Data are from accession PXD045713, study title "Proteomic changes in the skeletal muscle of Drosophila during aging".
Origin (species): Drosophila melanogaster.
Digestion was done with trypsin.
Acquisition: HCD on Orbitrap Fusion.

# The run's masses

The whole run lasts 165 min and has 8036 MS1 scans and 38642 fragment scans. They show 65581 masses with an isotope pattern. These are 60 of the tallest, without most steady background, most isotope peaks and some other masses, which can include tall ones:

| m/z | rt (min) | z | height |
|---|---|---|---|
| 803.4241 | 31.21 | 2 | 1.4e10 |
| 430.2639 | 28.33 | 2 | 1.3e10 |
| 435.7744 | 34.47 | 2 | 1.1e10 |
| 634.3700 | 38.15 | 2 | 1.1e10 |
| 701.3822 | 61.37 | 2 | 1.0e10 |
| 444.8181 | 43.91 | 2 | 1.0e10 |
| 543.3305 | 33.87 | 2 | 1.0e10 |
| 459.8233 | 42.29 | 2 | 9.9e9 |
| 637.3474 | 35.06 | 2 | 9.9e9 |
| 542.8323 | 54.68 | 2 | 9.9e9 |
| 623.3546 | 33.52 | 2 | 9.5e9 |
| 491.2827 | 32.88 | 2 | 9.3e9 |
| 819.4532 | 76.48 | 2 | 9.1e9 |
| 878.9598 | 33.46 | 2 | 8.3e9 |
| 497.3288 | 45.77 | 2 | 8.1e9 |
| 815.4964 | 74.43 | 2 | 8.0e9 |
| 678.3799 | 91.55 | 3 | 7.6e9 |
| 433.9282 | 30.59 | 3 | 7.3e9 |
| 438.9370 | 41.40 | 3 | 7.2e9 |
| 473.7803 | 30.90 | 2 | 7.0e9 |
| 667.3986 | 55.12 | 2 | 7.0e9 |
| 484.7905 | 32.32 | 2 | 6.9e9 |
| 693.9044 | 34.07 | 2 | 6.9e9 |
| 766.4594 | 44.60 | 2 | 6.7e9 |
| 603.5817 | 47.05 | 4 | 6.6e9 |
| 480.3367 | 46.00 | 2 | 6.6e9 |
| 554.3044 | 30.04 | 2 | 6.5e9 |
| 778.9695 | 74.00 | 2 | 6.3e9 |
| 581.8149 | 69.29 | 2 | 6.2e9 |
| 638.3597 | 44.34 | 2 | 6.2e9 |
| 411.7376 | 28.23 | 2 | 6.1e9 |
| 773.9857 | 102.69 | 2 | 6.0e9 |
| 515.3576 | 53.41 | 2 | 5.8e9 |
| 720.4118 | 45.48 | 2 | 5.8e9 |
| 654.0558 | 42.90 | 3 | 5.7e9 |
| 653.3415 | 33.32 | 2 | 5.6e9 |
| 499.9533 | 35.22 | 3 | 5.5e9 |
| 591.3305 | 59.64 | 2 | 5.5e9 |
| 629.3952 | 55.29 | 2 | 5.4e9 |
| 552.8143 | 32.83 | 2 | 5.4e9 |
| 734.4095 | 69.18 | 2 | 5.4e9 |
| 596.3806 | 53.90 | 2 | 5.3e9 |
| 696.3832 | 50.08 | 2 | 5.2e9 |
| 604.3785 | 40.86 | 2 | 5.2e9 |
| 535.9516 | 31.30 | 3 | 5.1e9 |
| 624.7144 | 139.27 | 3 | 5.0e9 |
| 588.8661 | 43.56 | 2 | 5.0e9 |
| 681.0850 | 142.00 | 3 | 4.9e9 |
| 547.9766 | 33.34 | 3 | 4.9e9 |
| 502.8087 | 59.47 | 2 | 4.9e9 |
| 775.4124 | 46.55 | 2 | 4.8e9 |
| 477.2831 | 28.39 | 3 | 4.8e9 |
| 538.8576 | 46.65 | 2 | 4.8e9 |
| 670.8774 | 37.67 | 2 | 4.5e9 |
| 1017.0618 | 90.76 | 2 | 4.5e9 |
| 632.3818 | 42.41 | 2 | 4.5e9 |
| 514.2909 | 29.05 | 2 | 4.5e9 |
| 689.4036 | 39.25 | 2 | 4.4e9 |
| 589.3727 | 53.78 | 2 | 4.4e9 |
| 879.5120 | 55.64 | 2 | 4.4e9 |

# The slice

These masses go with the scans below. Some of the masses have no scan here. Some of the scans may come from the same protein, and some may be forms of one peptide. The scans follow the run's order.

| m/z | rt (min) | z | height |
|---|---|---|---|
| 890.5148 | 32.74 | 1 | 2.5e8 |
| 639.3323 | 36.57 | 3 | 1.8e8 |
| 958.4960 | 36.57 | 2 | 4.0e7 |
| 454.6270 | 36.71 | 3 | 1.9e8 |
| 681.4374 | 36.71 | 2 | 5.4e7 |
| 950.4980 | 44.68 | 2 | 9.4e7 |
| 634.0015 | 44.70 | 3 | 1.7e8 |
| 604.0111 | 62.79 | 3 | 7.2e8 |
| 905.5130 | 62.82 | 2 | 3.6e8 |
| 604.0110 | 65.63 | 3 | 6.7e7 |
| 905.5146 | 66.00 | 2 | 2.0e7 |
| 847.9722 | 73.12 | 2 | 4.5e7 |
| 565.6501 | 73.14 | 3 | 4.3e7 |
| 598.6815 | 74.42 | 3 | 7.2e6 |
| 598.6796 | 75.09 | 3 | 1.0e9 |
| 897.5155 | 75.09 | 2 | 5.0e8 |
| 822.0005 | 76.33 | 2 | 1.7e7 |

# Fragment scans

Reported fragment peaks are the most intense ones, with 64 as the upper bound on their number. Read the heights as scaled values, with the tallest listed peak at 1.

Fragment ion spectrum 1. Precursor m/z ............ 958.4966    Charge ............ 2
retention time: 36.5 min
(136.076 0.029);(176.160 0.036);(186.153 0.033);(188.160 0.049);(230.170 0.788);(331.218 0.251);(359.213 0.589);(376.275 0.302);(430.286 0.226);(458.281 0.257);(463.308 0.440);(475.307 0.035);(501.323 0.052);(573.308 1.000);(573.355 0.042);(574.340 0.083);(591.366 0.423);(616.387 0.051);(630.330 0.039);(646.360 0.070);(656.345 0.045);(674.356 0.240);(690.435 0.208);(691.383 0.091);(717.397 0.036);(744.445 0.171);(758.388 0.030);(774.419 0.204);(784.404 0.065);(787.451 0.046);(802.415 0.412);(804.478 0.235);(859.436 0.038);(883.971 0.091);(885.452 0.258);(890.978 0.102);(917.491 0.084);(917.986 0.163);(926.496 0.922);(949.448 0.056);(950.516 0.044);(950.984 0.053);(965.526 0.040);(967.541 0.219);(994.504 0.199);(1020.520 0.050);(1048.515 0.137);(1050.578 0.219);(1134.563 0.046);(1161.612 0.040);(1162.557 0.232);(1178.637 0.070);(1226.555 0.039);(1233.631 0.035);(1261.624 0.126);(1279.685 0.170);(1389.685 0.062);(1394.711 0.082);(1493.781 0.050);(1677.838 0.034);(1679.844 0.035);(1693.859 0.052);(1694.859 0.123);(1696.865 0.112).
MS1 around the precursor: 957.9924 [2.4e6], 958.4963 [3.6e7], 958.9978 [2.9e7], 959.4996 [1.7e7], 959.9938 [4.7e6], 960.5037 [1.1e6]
Fragment ions: 136.076 [imm(Y)], 230.170 [whole tag], 331.218 [a1+], 359.213 [b1+], 376.275 [y1+], 430.286 [a2+], 458.281 [b2+], 463.308 [y2+], 573.308 [b3+], 573.355 [y3-H2O+], 574.340 [y3-NH3+], 591.366 [y3+], 646.360 [a4+], 656.345 [b4-H2O+], 674.356 [b4+], 690.435 [y4+], 774.419 [a5+], 784.404 [b5-H2O+], 787.451 [y5-NH3+], 802.415 [b5+], 804.478 [y5+], 885.452 [b6-CH4SO+], 926.496 [precursor-CH4SO++], 949.448 [b6+], 950.516 [y6-NH3+], 967.541 [y6+], 1048.515 [b7-CH4SO+], 1050.578 [y7-CH4SO+], 1162.557 [b8-CH4SO+], 1178.637 [y8-CH4SO+], 1226.555 [b8+], 1261.624 [b9-CH4SO+], 1279.685 [y9-CH4SO+], 1389.685 [b10-CH4SO+], 1394.711 [y10-CH4SO+], 1493.781 [y11-CH4SO+]
Best hit: [TMT6plex]-EVDTQM[Oxidation]YNVQSK[TMT6plex] 99%

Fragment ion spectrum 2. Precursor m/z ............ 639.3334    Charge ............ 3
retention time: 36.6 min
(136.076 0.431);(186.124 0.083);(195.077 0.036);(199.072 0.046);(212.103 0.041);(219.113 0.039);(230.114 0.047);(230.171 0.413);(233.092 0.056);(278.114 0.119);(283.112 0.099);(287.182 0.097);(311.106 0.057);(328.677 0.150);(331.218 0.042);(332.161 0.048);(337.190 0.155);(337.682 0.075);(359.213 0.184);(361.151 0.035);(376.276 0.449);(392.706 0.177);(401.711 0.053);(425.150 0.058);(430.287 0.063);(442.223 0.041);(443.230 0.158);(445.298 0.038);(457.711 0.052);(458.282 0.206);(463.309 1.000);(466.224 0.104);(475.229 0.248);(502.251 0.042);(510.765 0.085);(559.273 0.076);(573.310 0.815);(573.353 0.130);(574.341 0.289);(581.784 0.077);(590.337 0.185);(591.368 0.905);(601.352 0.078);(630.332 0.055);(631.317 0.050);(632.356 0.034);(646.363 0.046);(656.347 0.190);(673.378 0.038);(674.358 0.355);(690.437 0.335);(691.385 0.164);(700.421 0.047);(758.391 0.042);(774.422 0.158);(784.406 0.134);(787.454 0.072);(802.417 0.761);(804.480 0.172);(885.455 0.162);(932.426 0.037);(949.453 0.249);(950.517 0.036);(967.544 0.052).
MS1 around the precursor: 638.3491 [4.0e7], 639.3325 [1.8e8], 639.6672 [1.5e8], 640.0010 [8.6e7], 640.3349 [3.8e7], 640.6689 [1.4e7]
The same neutral mass as scan 1, in a different charge state and at about the same time. Recurring here: scan 1's b5+, b6+, y1+, y2+, y3+, y4+, y5+ and y6+.
Fragment ions: 136.076 [imm(Y)], 212.103 [int(TQ-H2O)], 230.114 [int(TQ)], 230.171 [whole tag], 278.114 [int(YN)], 283.112 [int(M[Oxidation]Y-CO)], 287.182 [y3-H2O++], 311.106 [int(M[Oxidation]Y)], 331.218 [a1+], 359.213 [b1+], 376.276 [y1+], 425.150 [int(M[Oxidation]YN)], 430.287 [a2+], 445.298 [y2-H2O+], 458.282 [b2+], 463.309 [y2+], 573.310 [b3+], 573.353 [y3-H2O+], 574.341 [y3-NH3+], 591.368 [y3+], 646.363 [a4+], 656.347 [b4-H2O+], 674.358 [b4+], 690.437 [y4+], 774.422 [a5+], 784.406 [b5-H2O+], 787.454 [y5-NH3+], 802.417 [b5+], 804.480 [y5+], 885.455 [b6-CH4SO+], 932.426 [b6-NH3+], 949.453 [b6+], 950.517 [y6-NH3+], 967.544 [y6+]
Best hit: [TMT6plex]-EVDTQM[Oxidation]YNVQSK[TMT6plex] 99%

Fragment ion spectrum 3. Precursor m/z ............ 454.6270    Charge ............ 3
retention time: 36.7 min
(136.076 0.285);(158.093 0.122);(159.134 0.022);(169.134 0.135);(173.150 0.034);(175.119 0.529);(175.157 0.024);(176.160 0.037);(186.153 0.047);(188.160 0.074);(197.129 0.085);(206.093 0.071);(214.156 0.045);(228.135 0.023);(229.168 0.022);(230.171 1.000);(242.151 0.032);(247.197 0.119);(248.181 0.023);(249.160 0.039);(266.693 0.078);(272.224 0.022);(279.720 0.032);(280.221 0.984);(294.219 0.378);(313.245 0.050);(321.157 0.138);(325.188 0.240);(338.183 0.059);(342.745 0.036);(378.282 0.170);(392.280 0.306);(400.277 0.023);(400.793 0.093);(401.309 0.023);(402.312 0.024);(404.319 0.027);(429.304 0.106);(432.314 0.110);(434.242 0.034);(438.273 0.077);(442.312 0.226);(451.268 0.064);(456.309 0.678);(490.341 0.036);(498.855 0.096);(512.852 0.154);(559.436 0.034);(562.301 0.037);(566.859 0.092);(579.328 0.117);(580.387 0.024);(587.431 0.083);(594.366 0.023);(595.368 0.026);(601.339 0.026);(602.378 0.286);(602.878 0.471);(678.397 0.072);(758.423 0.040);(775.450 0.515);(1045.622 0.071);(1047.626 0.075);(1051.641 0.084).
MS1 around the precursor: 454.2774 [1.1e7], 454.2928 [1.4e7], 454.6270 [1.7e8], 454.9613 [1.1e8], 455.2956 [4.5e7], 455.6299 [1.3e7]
Fragment ions: 136.076 [imm(Y)], 158.093 [y1-NH3+], 169.134 [int(PV-CO)], 175.119 [y1+], 197.129 [int(PV)], 214.156 [int(QL-CO)], 228.135 [int(VQ)], 230.171 [whole tag], 242.151 [int(QL)], 294.219 [b1++], 321.157 [y2-NH3+], 325.188 [int(PVQ)], 338.183 [y2+], 342.745 [b2++], 392.280 [b3++], 434.242 [y3-NH3+], 438.273 [int(PVQL)], 451.268 [y3+], 456.309 [b4++], 512.852 [b5++], 559.436 [a1+], 562.301 [y4-NH3+], 579.328 [y4+], 587.431 [b1+], 601.339 [int(PVQLY)], 678.397 [y5+], 758.423 [y6-NH3+], 775.450 [y6+]
Best hit: [TMT6plex]-K[TMT6plex]PVQLYR 99%

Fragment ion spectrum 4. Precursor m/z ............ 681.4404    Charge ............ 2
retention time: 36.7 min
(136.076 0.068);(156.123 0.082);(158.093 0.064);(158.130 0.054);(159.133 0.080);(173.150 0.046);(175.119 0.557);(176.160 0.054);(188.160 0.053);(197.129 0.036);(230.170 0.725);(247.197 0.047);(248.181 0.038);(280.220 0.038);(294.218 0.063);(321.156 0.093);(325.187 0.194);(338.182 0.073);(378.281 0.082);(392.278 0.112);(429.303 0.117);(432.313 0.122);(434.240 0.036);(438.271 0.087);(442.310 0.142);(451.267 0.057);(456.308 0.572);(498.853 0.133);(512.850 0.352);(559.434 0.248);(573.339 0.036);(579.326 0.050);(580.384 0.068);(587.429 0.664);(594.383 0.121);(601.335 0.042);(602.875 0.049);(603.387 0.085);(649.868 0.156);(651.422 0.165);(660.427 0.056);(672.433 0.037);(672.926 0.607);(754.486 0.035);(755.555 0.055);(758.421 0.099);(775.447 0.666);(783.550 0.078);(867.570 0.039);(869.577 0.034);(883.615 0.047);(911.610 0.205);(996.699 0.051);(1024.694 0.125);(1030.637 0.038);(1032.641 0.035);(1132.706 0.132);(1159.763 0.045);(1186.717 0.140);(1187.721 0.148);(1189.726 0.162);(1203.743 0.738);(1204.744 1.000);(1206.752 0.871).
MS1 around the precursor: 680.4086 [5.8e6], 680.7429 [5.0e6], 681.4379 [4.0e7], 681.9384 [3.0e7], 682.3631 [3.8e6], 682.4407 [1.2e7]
Same neutral mass as scan 3, in a different charge state and at about the same time. Recurring here: that scan's b1+, b4++, b5++, y1+, y2+, y3+, y4+ and y6+.
Fragment ions: 136.076 [imm(Y)], 158.093 [y1-NH3+], 175.119 [y1+], 197.129 [int(PV)], 230.170 [whole tag], 321.156 [y2-NH3+], 325.187 [int(PVQ)], 338.182 [y2+], 434.240 [y3-NH3+], 438.271 [int(PVQL)], 451.267 [y3+], 456.308 [b4++], 512.850 [b5++], 559.434 [a1+], 579.326 [y4+], 587.429 [b1+], 594.383 [b6++], 601.335 [int(PVQLY)], 672.433 [precursor-H2O++], 672.926 [precursor-NH3++], 755.555 [a3+], 758.421 [y6-NH3+], 775.447 [y6+], 783.550 [b3+], 883.615 [a4+], 911.610 [b4+], 996.699 [a5+], 1024.694 [b5+]
Best hit: [TMT6plex]-K[TMT6plex]PVQLYR 99%

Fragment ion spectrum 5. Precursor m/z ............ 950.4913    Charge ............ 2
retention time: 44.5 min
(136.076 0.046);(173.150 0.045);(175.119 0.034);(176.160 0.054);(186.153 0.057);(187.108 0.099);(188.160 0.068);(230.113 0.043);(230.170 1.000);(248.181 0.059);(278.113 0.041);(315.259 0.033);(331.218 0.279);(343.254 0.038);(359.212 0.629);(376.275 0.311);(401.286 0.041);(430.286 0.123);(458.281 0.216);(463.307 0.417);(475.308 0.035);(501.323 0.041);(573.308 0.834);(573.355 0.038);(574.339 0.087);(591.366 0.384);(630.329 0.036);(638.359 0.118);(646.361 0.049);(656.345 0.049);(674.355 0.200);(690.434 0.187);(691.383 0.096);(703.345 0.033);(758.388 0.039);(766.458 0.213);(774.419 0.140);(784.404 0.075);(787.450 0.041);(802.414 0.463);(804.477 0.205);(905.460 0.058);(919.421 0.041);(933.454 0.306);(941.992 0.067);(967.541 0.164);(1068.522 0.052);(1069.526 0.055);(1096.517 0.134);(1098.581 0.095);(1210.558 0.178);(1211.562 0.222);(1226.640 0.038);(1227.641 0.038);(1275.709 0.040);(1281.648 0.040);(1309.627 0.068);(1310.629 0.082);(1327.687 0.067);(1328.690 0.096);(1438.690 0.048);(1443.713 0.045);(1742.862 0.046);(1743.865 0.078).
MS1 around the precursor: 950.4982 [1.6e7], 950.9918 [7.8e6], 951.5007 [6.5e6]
Against scan 2, this peptide measures about 16.01 Da lighter. Shared peaks include that scan's b4+, b5+, y1+, y2+, y3+, y4+, y5+ and y6+. Moved by the same mass: that scan's b6+ to 933.454.
Fragment ions: 136.076 [imm(Y)], 230.113 [int(TQ)], 230.170 [whole tag], 278.113 [int(YN)], 331.218 [a1+], 359.212 [b1+], 376.275 [y1+], 430.286 [a2+], 458.281 [b2+], 463.307 [y2+], 573.308 [b3+], 573.355 [y3-H2O+], 574.339 [y3-NH3+], 591.366 [y3+], 646.361 [a4+], 656.345 [b4-H2O+], 674.355 [b4+], 690.434 [y4+], 774.419 [a5+], 784.404 [b5-H2O+], 787.450 [y5-NH3+], 802.414 [b5+], 804.477 [y5+], 905.460 [a6+], 933.454 [b6+], 941.992 [precursor-NH3++], 967.541 [y6+], 1068.522 [a7+], 1069.526 [a7+ isotope], 1096.517 [b7+], 1098.581 [y7+], 1210.558 [b8+], 1211.562 [b8+ isotope], 1226.640 [y8+], 1227.641 [y8+ isotope], 1309.627 [b9+], 1310.629 [b9+ isotope], 1327.687 [y9+], 1328.690 [y9+ isotope]
Best hit: [TMT6plex]-EVDTQMYNVQSK[TMT6plex] 90%

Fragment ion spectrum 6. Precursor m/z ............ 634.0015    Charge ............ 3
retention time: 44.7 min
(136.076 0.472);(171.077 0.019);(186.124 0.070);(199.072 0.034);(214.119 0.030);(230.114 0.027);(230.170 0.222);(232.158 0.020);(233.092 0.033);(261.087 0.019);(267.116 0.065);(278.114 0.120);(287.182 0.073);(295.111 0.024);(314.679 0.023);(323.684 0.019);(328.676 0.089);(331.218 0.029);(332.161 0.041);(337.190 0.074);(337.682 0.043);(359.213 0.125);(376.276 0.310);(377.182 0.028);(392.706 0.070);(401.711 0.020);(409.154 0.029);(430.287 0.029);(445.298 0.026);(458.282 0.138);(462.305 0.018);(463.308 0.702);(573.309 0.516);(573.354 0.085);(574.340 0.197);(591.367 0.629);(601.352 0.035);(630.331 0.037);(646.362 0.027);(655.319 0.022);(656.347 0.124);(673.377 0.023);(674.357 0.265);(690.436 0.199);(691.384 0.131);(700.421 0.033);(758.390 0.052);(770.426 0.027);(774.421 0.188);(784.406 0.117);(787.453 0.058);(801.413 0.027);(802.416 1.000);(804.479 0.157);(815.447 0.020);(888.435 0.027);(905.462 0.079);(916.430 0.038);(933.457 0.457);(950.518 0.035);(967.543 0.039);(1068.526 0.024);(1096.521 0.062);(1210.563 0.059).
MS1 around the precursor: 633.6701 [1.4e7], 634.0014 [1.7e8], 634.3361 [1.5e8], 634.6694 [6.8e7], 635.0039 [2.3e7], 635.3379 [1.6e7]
The same neutral mass as scan 5, at another charge and at about the same time. The peaks in common include that scan's b7+, b8+, y1+, y2+, y3+, y4+, y5+ and y6+.
Fragment ions: 136.076 [imm(Y)], 186.124 [int(NV-CO)], 214.119 [int(NV)], 230.114 [int(TQ)], 230.170 [whole tag], 232.158 [y2++], 267.116 [int(MY-CO)], 278.114 [int(YN)], 287.182 [y3-H2O++], 295.111 [int(MY)], 331.218 [a1+], 359.213 [b1+], 376.276 [y1+], 377.182 [int(YNV)], 409.154 [int(MYN)], 430.287 [a2+], 445.298 [y2-H2O+], 458.282 [b2+], 463.308 [y2+], 573.309 [b3+], 573.354 [y3-H2O+], 574.340 [y3-NH3+], 591.367 [y3+], 646.362 [a4+], 656.347 [b4-H2O+], 674.357 [b4+], 690.436 [y4+], 774.421 [a5+], 784.406 [b5-H2O+], 787.453 [y5-NH3+], 802.416 [b5+], 804.479 [y5+], 905.462 [a6+], 916.430 [b6-NH3+], 933.457 [b6+], 950.518 [y6-NH3+], 967.543 [y6+], 1068.526 [a7+], 1096.521 [b7+], 1210.563 [b8+]
Best hit: [TMT6plex]-EVDTQMYNVQSK[TMT6plex] 99%

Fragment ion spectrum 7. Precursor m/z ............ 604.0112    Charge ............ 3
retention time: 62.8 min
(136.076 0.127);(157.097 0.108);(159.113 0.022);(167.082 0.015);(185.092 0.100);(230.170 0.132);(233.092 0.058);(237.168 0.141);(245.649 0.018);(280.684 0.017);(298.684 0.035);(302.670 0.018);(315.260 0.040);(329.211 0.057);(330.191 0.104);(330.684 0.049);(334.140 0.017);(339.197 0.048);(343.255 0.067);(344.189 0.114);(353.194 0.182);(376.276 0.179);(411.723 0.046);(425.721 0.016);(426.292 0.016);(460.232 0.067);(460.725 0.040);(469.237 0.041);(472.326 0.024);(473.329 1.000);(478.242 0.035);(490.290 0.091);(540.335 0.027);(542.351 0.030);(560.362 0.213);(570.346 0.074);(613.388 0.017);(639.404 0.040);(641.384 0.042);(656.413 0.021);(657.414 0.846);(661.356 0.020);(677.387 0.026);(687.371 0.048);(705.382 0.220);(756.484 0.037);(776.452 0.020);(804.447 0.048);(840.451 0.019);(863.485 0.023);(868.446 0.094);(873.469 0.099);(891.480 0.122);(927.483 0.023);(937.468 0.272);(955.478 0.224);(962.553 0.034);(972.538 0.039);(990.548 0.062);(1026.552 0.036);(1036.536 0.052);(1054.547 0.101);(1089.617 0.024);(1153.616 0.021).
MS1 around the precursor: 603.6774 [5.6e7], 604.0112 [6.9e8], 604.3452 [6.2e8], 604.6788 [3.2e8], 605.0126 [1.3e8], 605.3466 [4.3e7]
Fragment ions: 136.076 [imm(Y)], 157.097 [int(PS-CO)], 167.082 [int(PS-H2O)], 185.092 [int(PS)], 230.170 [whole tag], 237.168 [y2++], 280.684 [y3++], 315.260 [a1+], 329.211 [y4++], 343.255 [b1+], 376.276 [y1+], 426.292 [b2-CH4SO+], 473.329 [y2+], 490.290 [b2+], 540.335 [b3-CH4SO+], 542.351 [y3-H2O+], 560.362 [y3+], 639.404 [y4-H2O+], 641.384 [b4-CH4SO+], 657.414 [y4+], 677.387 [a4+], 687.371 [b4-H2O+], 705.382 [b4+], 756.484 [y5+], 804.447 [b5-CH4SO+], 840.451 [a5+], 868.446 [b5+], 891.480 [b6-CH4SO+], 927.483 [a6+], 937.468 [b6-H2O+], 955.478 [b6+], 990.548 [b7-CH4SO+], 1026.552 [a7+], 1036.536 [b7-H2O+], 1054.547 [b7+], 1089.617 [b8-CH4SO+], 1153.616 [b8+]
Best hit: [TMT6plex]-IM[Oxidation]NTYSVVPSPK[TMT6plex] 99%

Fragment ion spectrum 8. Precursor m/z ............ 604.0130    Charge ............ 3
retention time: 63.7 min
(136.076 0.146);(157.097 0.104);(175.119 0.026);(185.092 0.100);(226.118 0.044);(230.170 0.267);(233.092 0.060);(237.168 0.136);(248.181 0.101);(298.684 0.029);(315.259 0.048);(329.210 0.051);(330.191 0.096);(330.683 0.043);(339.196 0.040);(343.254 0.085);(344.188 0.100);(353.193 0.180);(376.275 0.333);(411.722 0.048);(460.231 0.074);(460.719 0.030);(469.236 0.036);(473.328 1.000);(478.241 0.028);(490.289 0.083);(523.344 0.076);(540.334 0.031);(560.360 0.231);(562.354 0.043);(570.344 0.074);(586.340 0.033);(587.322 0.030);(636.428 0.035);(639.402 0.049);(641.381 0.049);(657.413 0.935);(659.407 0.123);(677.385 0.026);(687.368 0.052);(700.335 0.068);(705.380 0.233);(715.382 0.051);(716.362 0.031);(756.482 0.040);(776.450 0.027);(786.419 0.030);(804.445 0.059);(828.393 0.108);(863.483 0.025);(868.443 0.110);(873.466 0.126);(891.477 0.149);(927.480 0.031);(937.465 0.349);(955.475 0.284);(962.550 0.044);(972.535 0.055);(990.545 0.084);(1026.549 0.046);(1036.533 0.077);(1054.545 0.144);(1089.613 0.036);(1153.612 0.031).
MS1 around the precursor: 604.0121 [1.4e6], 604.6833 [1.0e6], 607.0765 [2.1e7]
The same precursor as scan 7. Recurring here: scan 7's b8+, y1+, y2+, y2++, y3+, y4+, y4++ and y5+.
Fragment ions: 136.076 [imm(Y)], 157.097 [int(PS-CO)], 185.092 [int(PS)], 230.170 [whole tag], 237.168 [y2++], 315.259 [a1+], 329.210 [y4++], 343.254 [b1+], 376.275 [y1+], 473.328 [y2+], 490.289 [b2+], 540.334 [b3-CH4SO+], 560.360 [y3+], 639.402 [y4-H2O+], 641.381 [b4-CH4SO+], 657.413 [y4+], 677.385 [a4+], 687.368 [b4-H2O+], 705.380 [b4+], 756.482 [y5+], 804.445 [b5-CH4SO+], 868.443 [b5+], 891.477 [b6-CH4SO+], 927.480 [a6+], 937.465 [b6-H2O+], 955.475 [b6+], 990.545 [b7-CH4SO+], 1026.549 [a7+], 1036.533 [b7-H2O+], 1054.545 [b7+], 1089.613 [b8-CH4SO+], 1153.612 [b8+]
Best hit: [TMT6plex]-IM[Oxidation]NTYSVVPSPK[TMT6plex] 99%

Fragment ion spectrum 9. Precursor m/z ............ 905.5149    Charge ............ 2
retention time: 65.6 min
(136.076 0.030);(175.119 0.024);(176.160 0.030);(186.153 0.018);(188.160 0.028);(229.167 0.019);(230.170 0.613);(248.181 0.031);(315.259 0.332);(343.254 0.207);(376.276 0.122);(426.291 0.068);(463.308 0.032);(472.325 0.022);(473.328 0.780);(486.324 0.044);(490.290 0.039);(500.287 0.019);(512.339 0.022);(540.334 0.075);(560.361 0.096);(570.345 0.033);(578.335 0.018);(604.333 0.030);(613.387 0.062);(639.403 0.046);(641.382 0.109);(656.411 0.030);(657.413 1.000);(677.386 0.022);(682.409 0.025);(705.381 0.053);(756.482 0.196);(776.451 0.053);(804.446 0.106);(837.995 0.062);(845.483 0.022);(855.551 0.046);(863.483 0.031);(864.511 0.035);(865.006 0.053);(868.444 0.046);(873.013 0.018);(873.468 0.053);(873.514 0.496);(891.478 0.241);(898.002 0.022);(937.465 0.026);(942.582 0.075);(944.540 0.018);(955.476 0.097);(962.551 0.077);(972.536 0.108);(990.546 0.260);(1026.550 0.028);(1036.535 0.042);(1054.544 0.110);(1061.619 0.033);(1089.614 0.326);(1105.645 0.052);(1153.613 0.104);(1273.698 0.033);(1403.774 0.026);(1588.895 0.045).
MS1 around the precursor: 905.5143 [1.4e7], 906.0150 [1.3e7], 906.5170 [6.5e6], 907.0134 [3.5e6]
The same neutral mass as scan 8, in a different charge state, but 2 min later. Recurring here: that scan's b6+, b7+, b8+, y1+, y2+, y3+, y4+ and y5+.
Fragment ions: 136.076 [imm(Y)], 230.170 [whole tag], 315.259 [a1+], 343.254 [b1+], 376.276 [y1+], 426.291 [b2-CH4SO+], 473.328 [y2+], 490.290 [b2+], 540.334 [b3-CH4SO+], 560.361 [y3+], 604.333 [b3+], 639.403 [y4-H2O+], 641.382 [b4-CH4SO+], 657.413 [y4+], 677.386 [a4+], 705.381 [b4+], 756.482 [y5+], 804.446 [b5-CH4SO+], 855.551 [y6+], 868.444 [b5+], 873.514 [precursor-CH4SO++], 891.478 [b6-CH4SO+], 937.465 [b6-H2O+], 942.582 [y7+], 955.476 [b6+], 990.546 [b7-CH4SO+], 1026.550 [a7+], 1036.535 [b7-H2O+], 1054.544 [b7+], 1089.614 [b8-CH4SO+], 1105.645 [y8+], 1153.613 [b8+], 1273.698 [b10-CH4SO+], 1403.774 [y11-CH4SO+]
Best hit: [TMT6plex]-IM[Oxidation]NTYSVVPSPK[TMT6plex] 99%

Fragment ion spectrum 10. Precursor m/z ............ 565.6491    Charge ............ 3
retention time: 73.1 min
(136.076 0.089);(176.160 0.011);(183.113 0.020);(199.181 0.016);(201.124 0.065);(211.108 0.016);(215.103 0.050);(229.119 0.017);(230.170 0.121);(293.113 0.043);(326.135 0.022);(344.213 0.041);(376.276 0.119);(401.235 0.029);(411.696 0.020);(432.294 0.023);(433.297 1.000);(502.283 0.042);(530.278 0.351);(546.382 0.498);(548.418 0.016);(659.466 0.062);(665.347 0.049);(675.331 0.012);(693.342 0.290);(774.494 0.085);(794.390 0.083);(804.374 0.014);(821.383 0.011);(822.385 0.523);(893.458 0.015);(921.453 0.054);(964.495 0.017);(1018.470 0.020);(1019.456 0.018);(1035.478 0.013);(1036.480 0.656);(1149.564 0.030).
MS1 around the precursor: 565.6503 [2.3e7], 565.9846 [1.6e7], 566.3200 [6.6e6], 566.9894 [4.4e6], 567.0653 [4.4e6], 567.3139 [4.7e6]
Fragment ions: 136.076 [imm(Y)], 201.124 [int(EV-CO)], 211.108 [int(EV-H2O)], 215.103 [int(VD)], 229.119 [int(EV)], 230.170 [whole tag], 293.113 [int(EY)], 344.213 [b1+], 376.276 [y1+], 401.235 [b2+], 433.297 [y2+], 502.283 [a3+], 530.278 [b3+], 546.382 [y3+], 659.466 [y4+], 665.347 [a4+], 675.331 [b4-H2O+], 693.342 [b4+], 774.494 [y5+], 794.390 [a5+], 804.374 [b5-H2O+], 822.385 [b5+], 893.458 [a6+], 921.453 [b6+], 1018.470 [b7-H2O+], 1019.456 [b7-NH3+], 1036.480 [b7+], 1149.564 [b8+]
Best hit: [TMT6plex]-NGEYEVDILGK[TMT6plex] 99%

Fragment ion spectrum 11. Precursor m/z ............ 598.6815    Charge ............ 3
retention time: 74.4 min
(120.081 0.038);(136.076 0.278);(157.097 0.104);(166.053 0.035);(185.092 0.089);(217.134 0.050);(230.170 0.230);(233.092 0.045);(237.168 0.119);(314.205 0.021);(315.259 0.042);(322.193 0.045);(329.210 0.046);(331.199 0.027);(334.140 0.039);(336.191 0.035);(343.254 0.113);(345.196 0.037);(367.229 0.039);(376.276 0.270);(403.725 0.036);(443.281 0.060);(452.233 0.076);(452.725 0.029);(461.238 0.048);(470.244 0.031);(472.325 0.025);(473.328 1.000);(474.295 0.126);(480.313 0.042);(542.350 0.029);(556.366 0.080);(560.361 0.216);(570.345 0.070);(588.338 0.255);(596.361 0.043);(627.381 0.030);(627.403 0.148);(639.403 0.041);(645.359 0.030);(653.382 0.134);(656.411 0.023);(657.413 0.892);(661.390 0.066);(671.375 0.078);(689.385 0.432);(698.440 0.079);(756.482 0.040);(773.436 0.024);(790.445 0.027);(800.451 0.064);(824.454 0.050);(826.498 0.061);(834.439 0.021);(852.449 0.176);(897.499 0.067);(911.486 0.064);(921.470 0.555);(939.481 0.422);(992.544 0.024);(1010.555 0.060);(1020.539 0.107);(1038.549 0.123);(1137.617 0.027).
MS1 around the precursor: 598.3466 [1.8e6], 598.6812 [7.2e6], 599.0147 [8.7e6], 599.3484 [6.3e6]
Compared with scan 7, the neutral mass is about 15.99 Da lighter. The peaks in common include scan 7's b1+, y1+, y2+, y2++, y3+, y4+, y4++ and y5+. Moved by the same mass: scan 7's b2+ to 474.295, b4+ to 689.385, b5+ to 852.449, b6+ to 939.481, b7+ to 1038.549.
Fragment ions: 136.076 [imm(Y)], 157.097 [int(PS-CO)], 185.092 [int(PS)], 230.170 [whole tag], 237.168 [y2++], 315.259 [a1+], 329.210 [y4++], 343.254 [b1+], 376.276 [y1+], 473.328 [y2+], 474.295 [b2+], 542.350 [y3-H2O+], 560.361 [y3+], 588.338 [b3+], 639.403 [y4-H2O+], 657.413 [y4+], 661.390 [a4+], 671.375 [b4-H2O+], 689.385 [b4+], 756.482 [y5+], 824.454 [a5+], 834.439 [b5-H2O+], 852.449 [b5+], 911.486 [a6+], 921.470 [b6-H2O+], 939.481 [b6+], 1010.555 [a7+], 1020.539 [b7-H2O+], 1038.549 [b7+], 1137.617 [b8+]
Best hit: [TMT6plex]-IMNTYSVVPSPK[TMT6plex] 99%

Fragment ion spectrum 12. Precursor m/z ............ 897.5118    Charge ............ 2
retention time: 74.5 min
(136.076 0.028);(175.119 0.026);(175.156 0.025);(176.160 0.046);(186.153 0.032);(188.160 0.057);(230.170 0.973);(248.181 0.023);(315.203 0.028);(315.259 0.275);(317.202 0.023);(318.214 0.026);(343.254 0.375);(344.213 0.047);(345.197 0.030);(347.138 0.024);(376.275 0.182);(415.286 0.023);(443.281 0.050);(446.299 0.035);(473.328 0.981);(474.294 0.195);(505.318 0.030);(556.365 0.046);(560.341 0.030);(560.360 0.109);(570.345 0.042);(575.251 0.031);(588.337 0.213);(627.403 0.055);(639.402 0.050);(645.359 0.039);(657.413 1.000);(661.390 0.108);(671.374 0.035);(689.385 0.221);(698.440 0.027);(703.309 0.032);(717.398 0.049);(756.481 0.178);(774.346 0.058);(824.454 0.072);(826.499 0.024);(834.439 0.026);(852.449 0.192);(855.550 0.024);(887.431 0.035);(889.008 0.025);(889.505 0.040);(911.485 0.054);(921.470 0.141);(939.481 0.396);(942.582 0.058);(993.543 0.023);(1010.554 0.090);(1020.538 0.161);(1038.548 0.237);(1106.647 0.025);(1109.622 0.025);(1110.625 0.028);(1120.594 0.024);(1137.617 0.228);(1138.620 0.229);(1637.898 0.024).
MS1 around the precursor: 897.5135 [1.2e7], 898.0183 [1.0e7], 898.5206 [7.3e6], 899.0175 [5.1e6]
The same neutral mass as scan 11, at another charge and at about the same time. The peaks in common include that scan's b6+, b7+, b8+, y1+, y2+, y3+, y4+ and y5+.
Fragment ions: 136.076 [imm(Y)], 230.170 [whole tag], 315.259 [a1+], 343.254 [b1+], 347.138 [int(MNT)], 376.275 [y1+], 446.299 [a2+], 473.328 [y2+], 474.294 [b2+], 560.341 [a3+], 560.360 [y3+], 588.337 [b3+], 639.402 [y4-H2O+], 657.413 [y4+], 661.390 [a4+], 671.374 [b4-H2O+], 689.385 [b4+], 756.481 [y5+], 824.454 [a5+], 834.439 [b5-H2O+], 852.449 [b5+], 855.550 [y6+], 889.008 [precursor-NH3++], 889.505 [precursor-NH3++ isotope], 911.485 [a6+], 921.470 [b6-H2O+], 939.481 [b6+], 942.582 [y7+], 1010.554 [a7+], 1020.538 [b7-H2O+], 1038.548 [b7+], 1109.622 [a8+], 1110.625 [a8+ isotope], 1120.594 [b8-NH3+], 1137.617 [b8+], 1138.620 [b8+ isotope]
Best hit: [TMT6plex]-IMNTYSVVPSPK[TMT6plex] 99%

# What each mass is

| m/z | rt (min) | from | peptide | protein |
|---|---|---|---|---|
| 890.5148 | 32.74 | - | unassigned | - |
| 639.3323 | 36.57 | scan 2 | [TMT6plex]-EVDTQM[Oxidation]YNVQSK[TMT6plex] | a variant or close relative of betaTub56D |
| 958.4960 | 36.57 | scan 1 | [TMT6plex]-EVDTQM[Oxidation]YNVQSK[TMT6plex] | a variant or close relative of betaTub56D |
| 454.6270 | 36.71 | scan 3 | [TMT6plex]-K[TMT6plex]PVQLYR | fln |
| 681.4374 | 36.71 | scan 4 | [TMT6plex]-K[TMT6plex]PVQLYR | fln |
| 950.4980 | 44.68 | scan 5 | [TMT6plex]-EVDTQMYNVQSK[TMT6plex] | a variant or close relative of betaTub56D |
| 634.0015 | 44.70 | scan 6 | [TMT6plex]-EVDTQMYNVQSK[TMT6plex] | a variant or close relative of betaTub56D |
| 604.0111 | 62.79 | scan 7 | [TMT6plex]-IM[Oxidation]NTYSVVPSPK[TMT6plex] | betaTub56D (or a close relative) |
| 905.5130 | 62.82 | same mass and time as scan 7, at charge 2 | [TMT6plex]-IM[Oxidation]NTYSVVPSPK[TMT6plex] | betaTub56D (or a close relative) |
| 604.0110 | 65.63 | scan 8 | [TMT6plex]-IM[Oxidation]NTYSVVPSPK[TMT6plex] | betaTub56D (or a close relative) |
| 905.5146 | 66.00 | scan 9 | [TMT6plex]-IM[Oxidation]NTYSVVPSPK[TMT6plex] | betaTub56D (or a close relative) |
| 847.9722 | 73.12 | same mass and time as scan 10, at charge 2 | [TMT6plex]-NGEYEVDILGK[TMT6plex] | Sardh |
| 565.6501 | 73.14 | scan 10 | [TMT6plex]-NGEYEVDILGK[TMT6plex] | Sardh |
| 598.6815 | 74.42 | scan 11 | [TMT6plex]-IMNTYSVVPSPK[TMT6plex] | betaTub56D (or a close relative) |
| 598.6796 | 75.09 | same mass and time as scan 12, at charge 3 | [TMT6plex]-IMNTYSVVPSPK[TMT6plex] | betaTub56D (or a close relative) |
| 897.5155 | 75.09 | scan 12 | [TMT6plex]-IMNTYSVVPSPK[TMT6plex] | betaTub56D (or a close relative) |
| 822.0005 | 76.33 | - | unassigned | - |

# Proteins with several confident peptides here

- Scans 1, 2, 5, 6, 7, 8, 9, 11 and 12: 2 peptides of Tubulin beta-1 chain (betaTub56D, Q24560) or of its close relatives.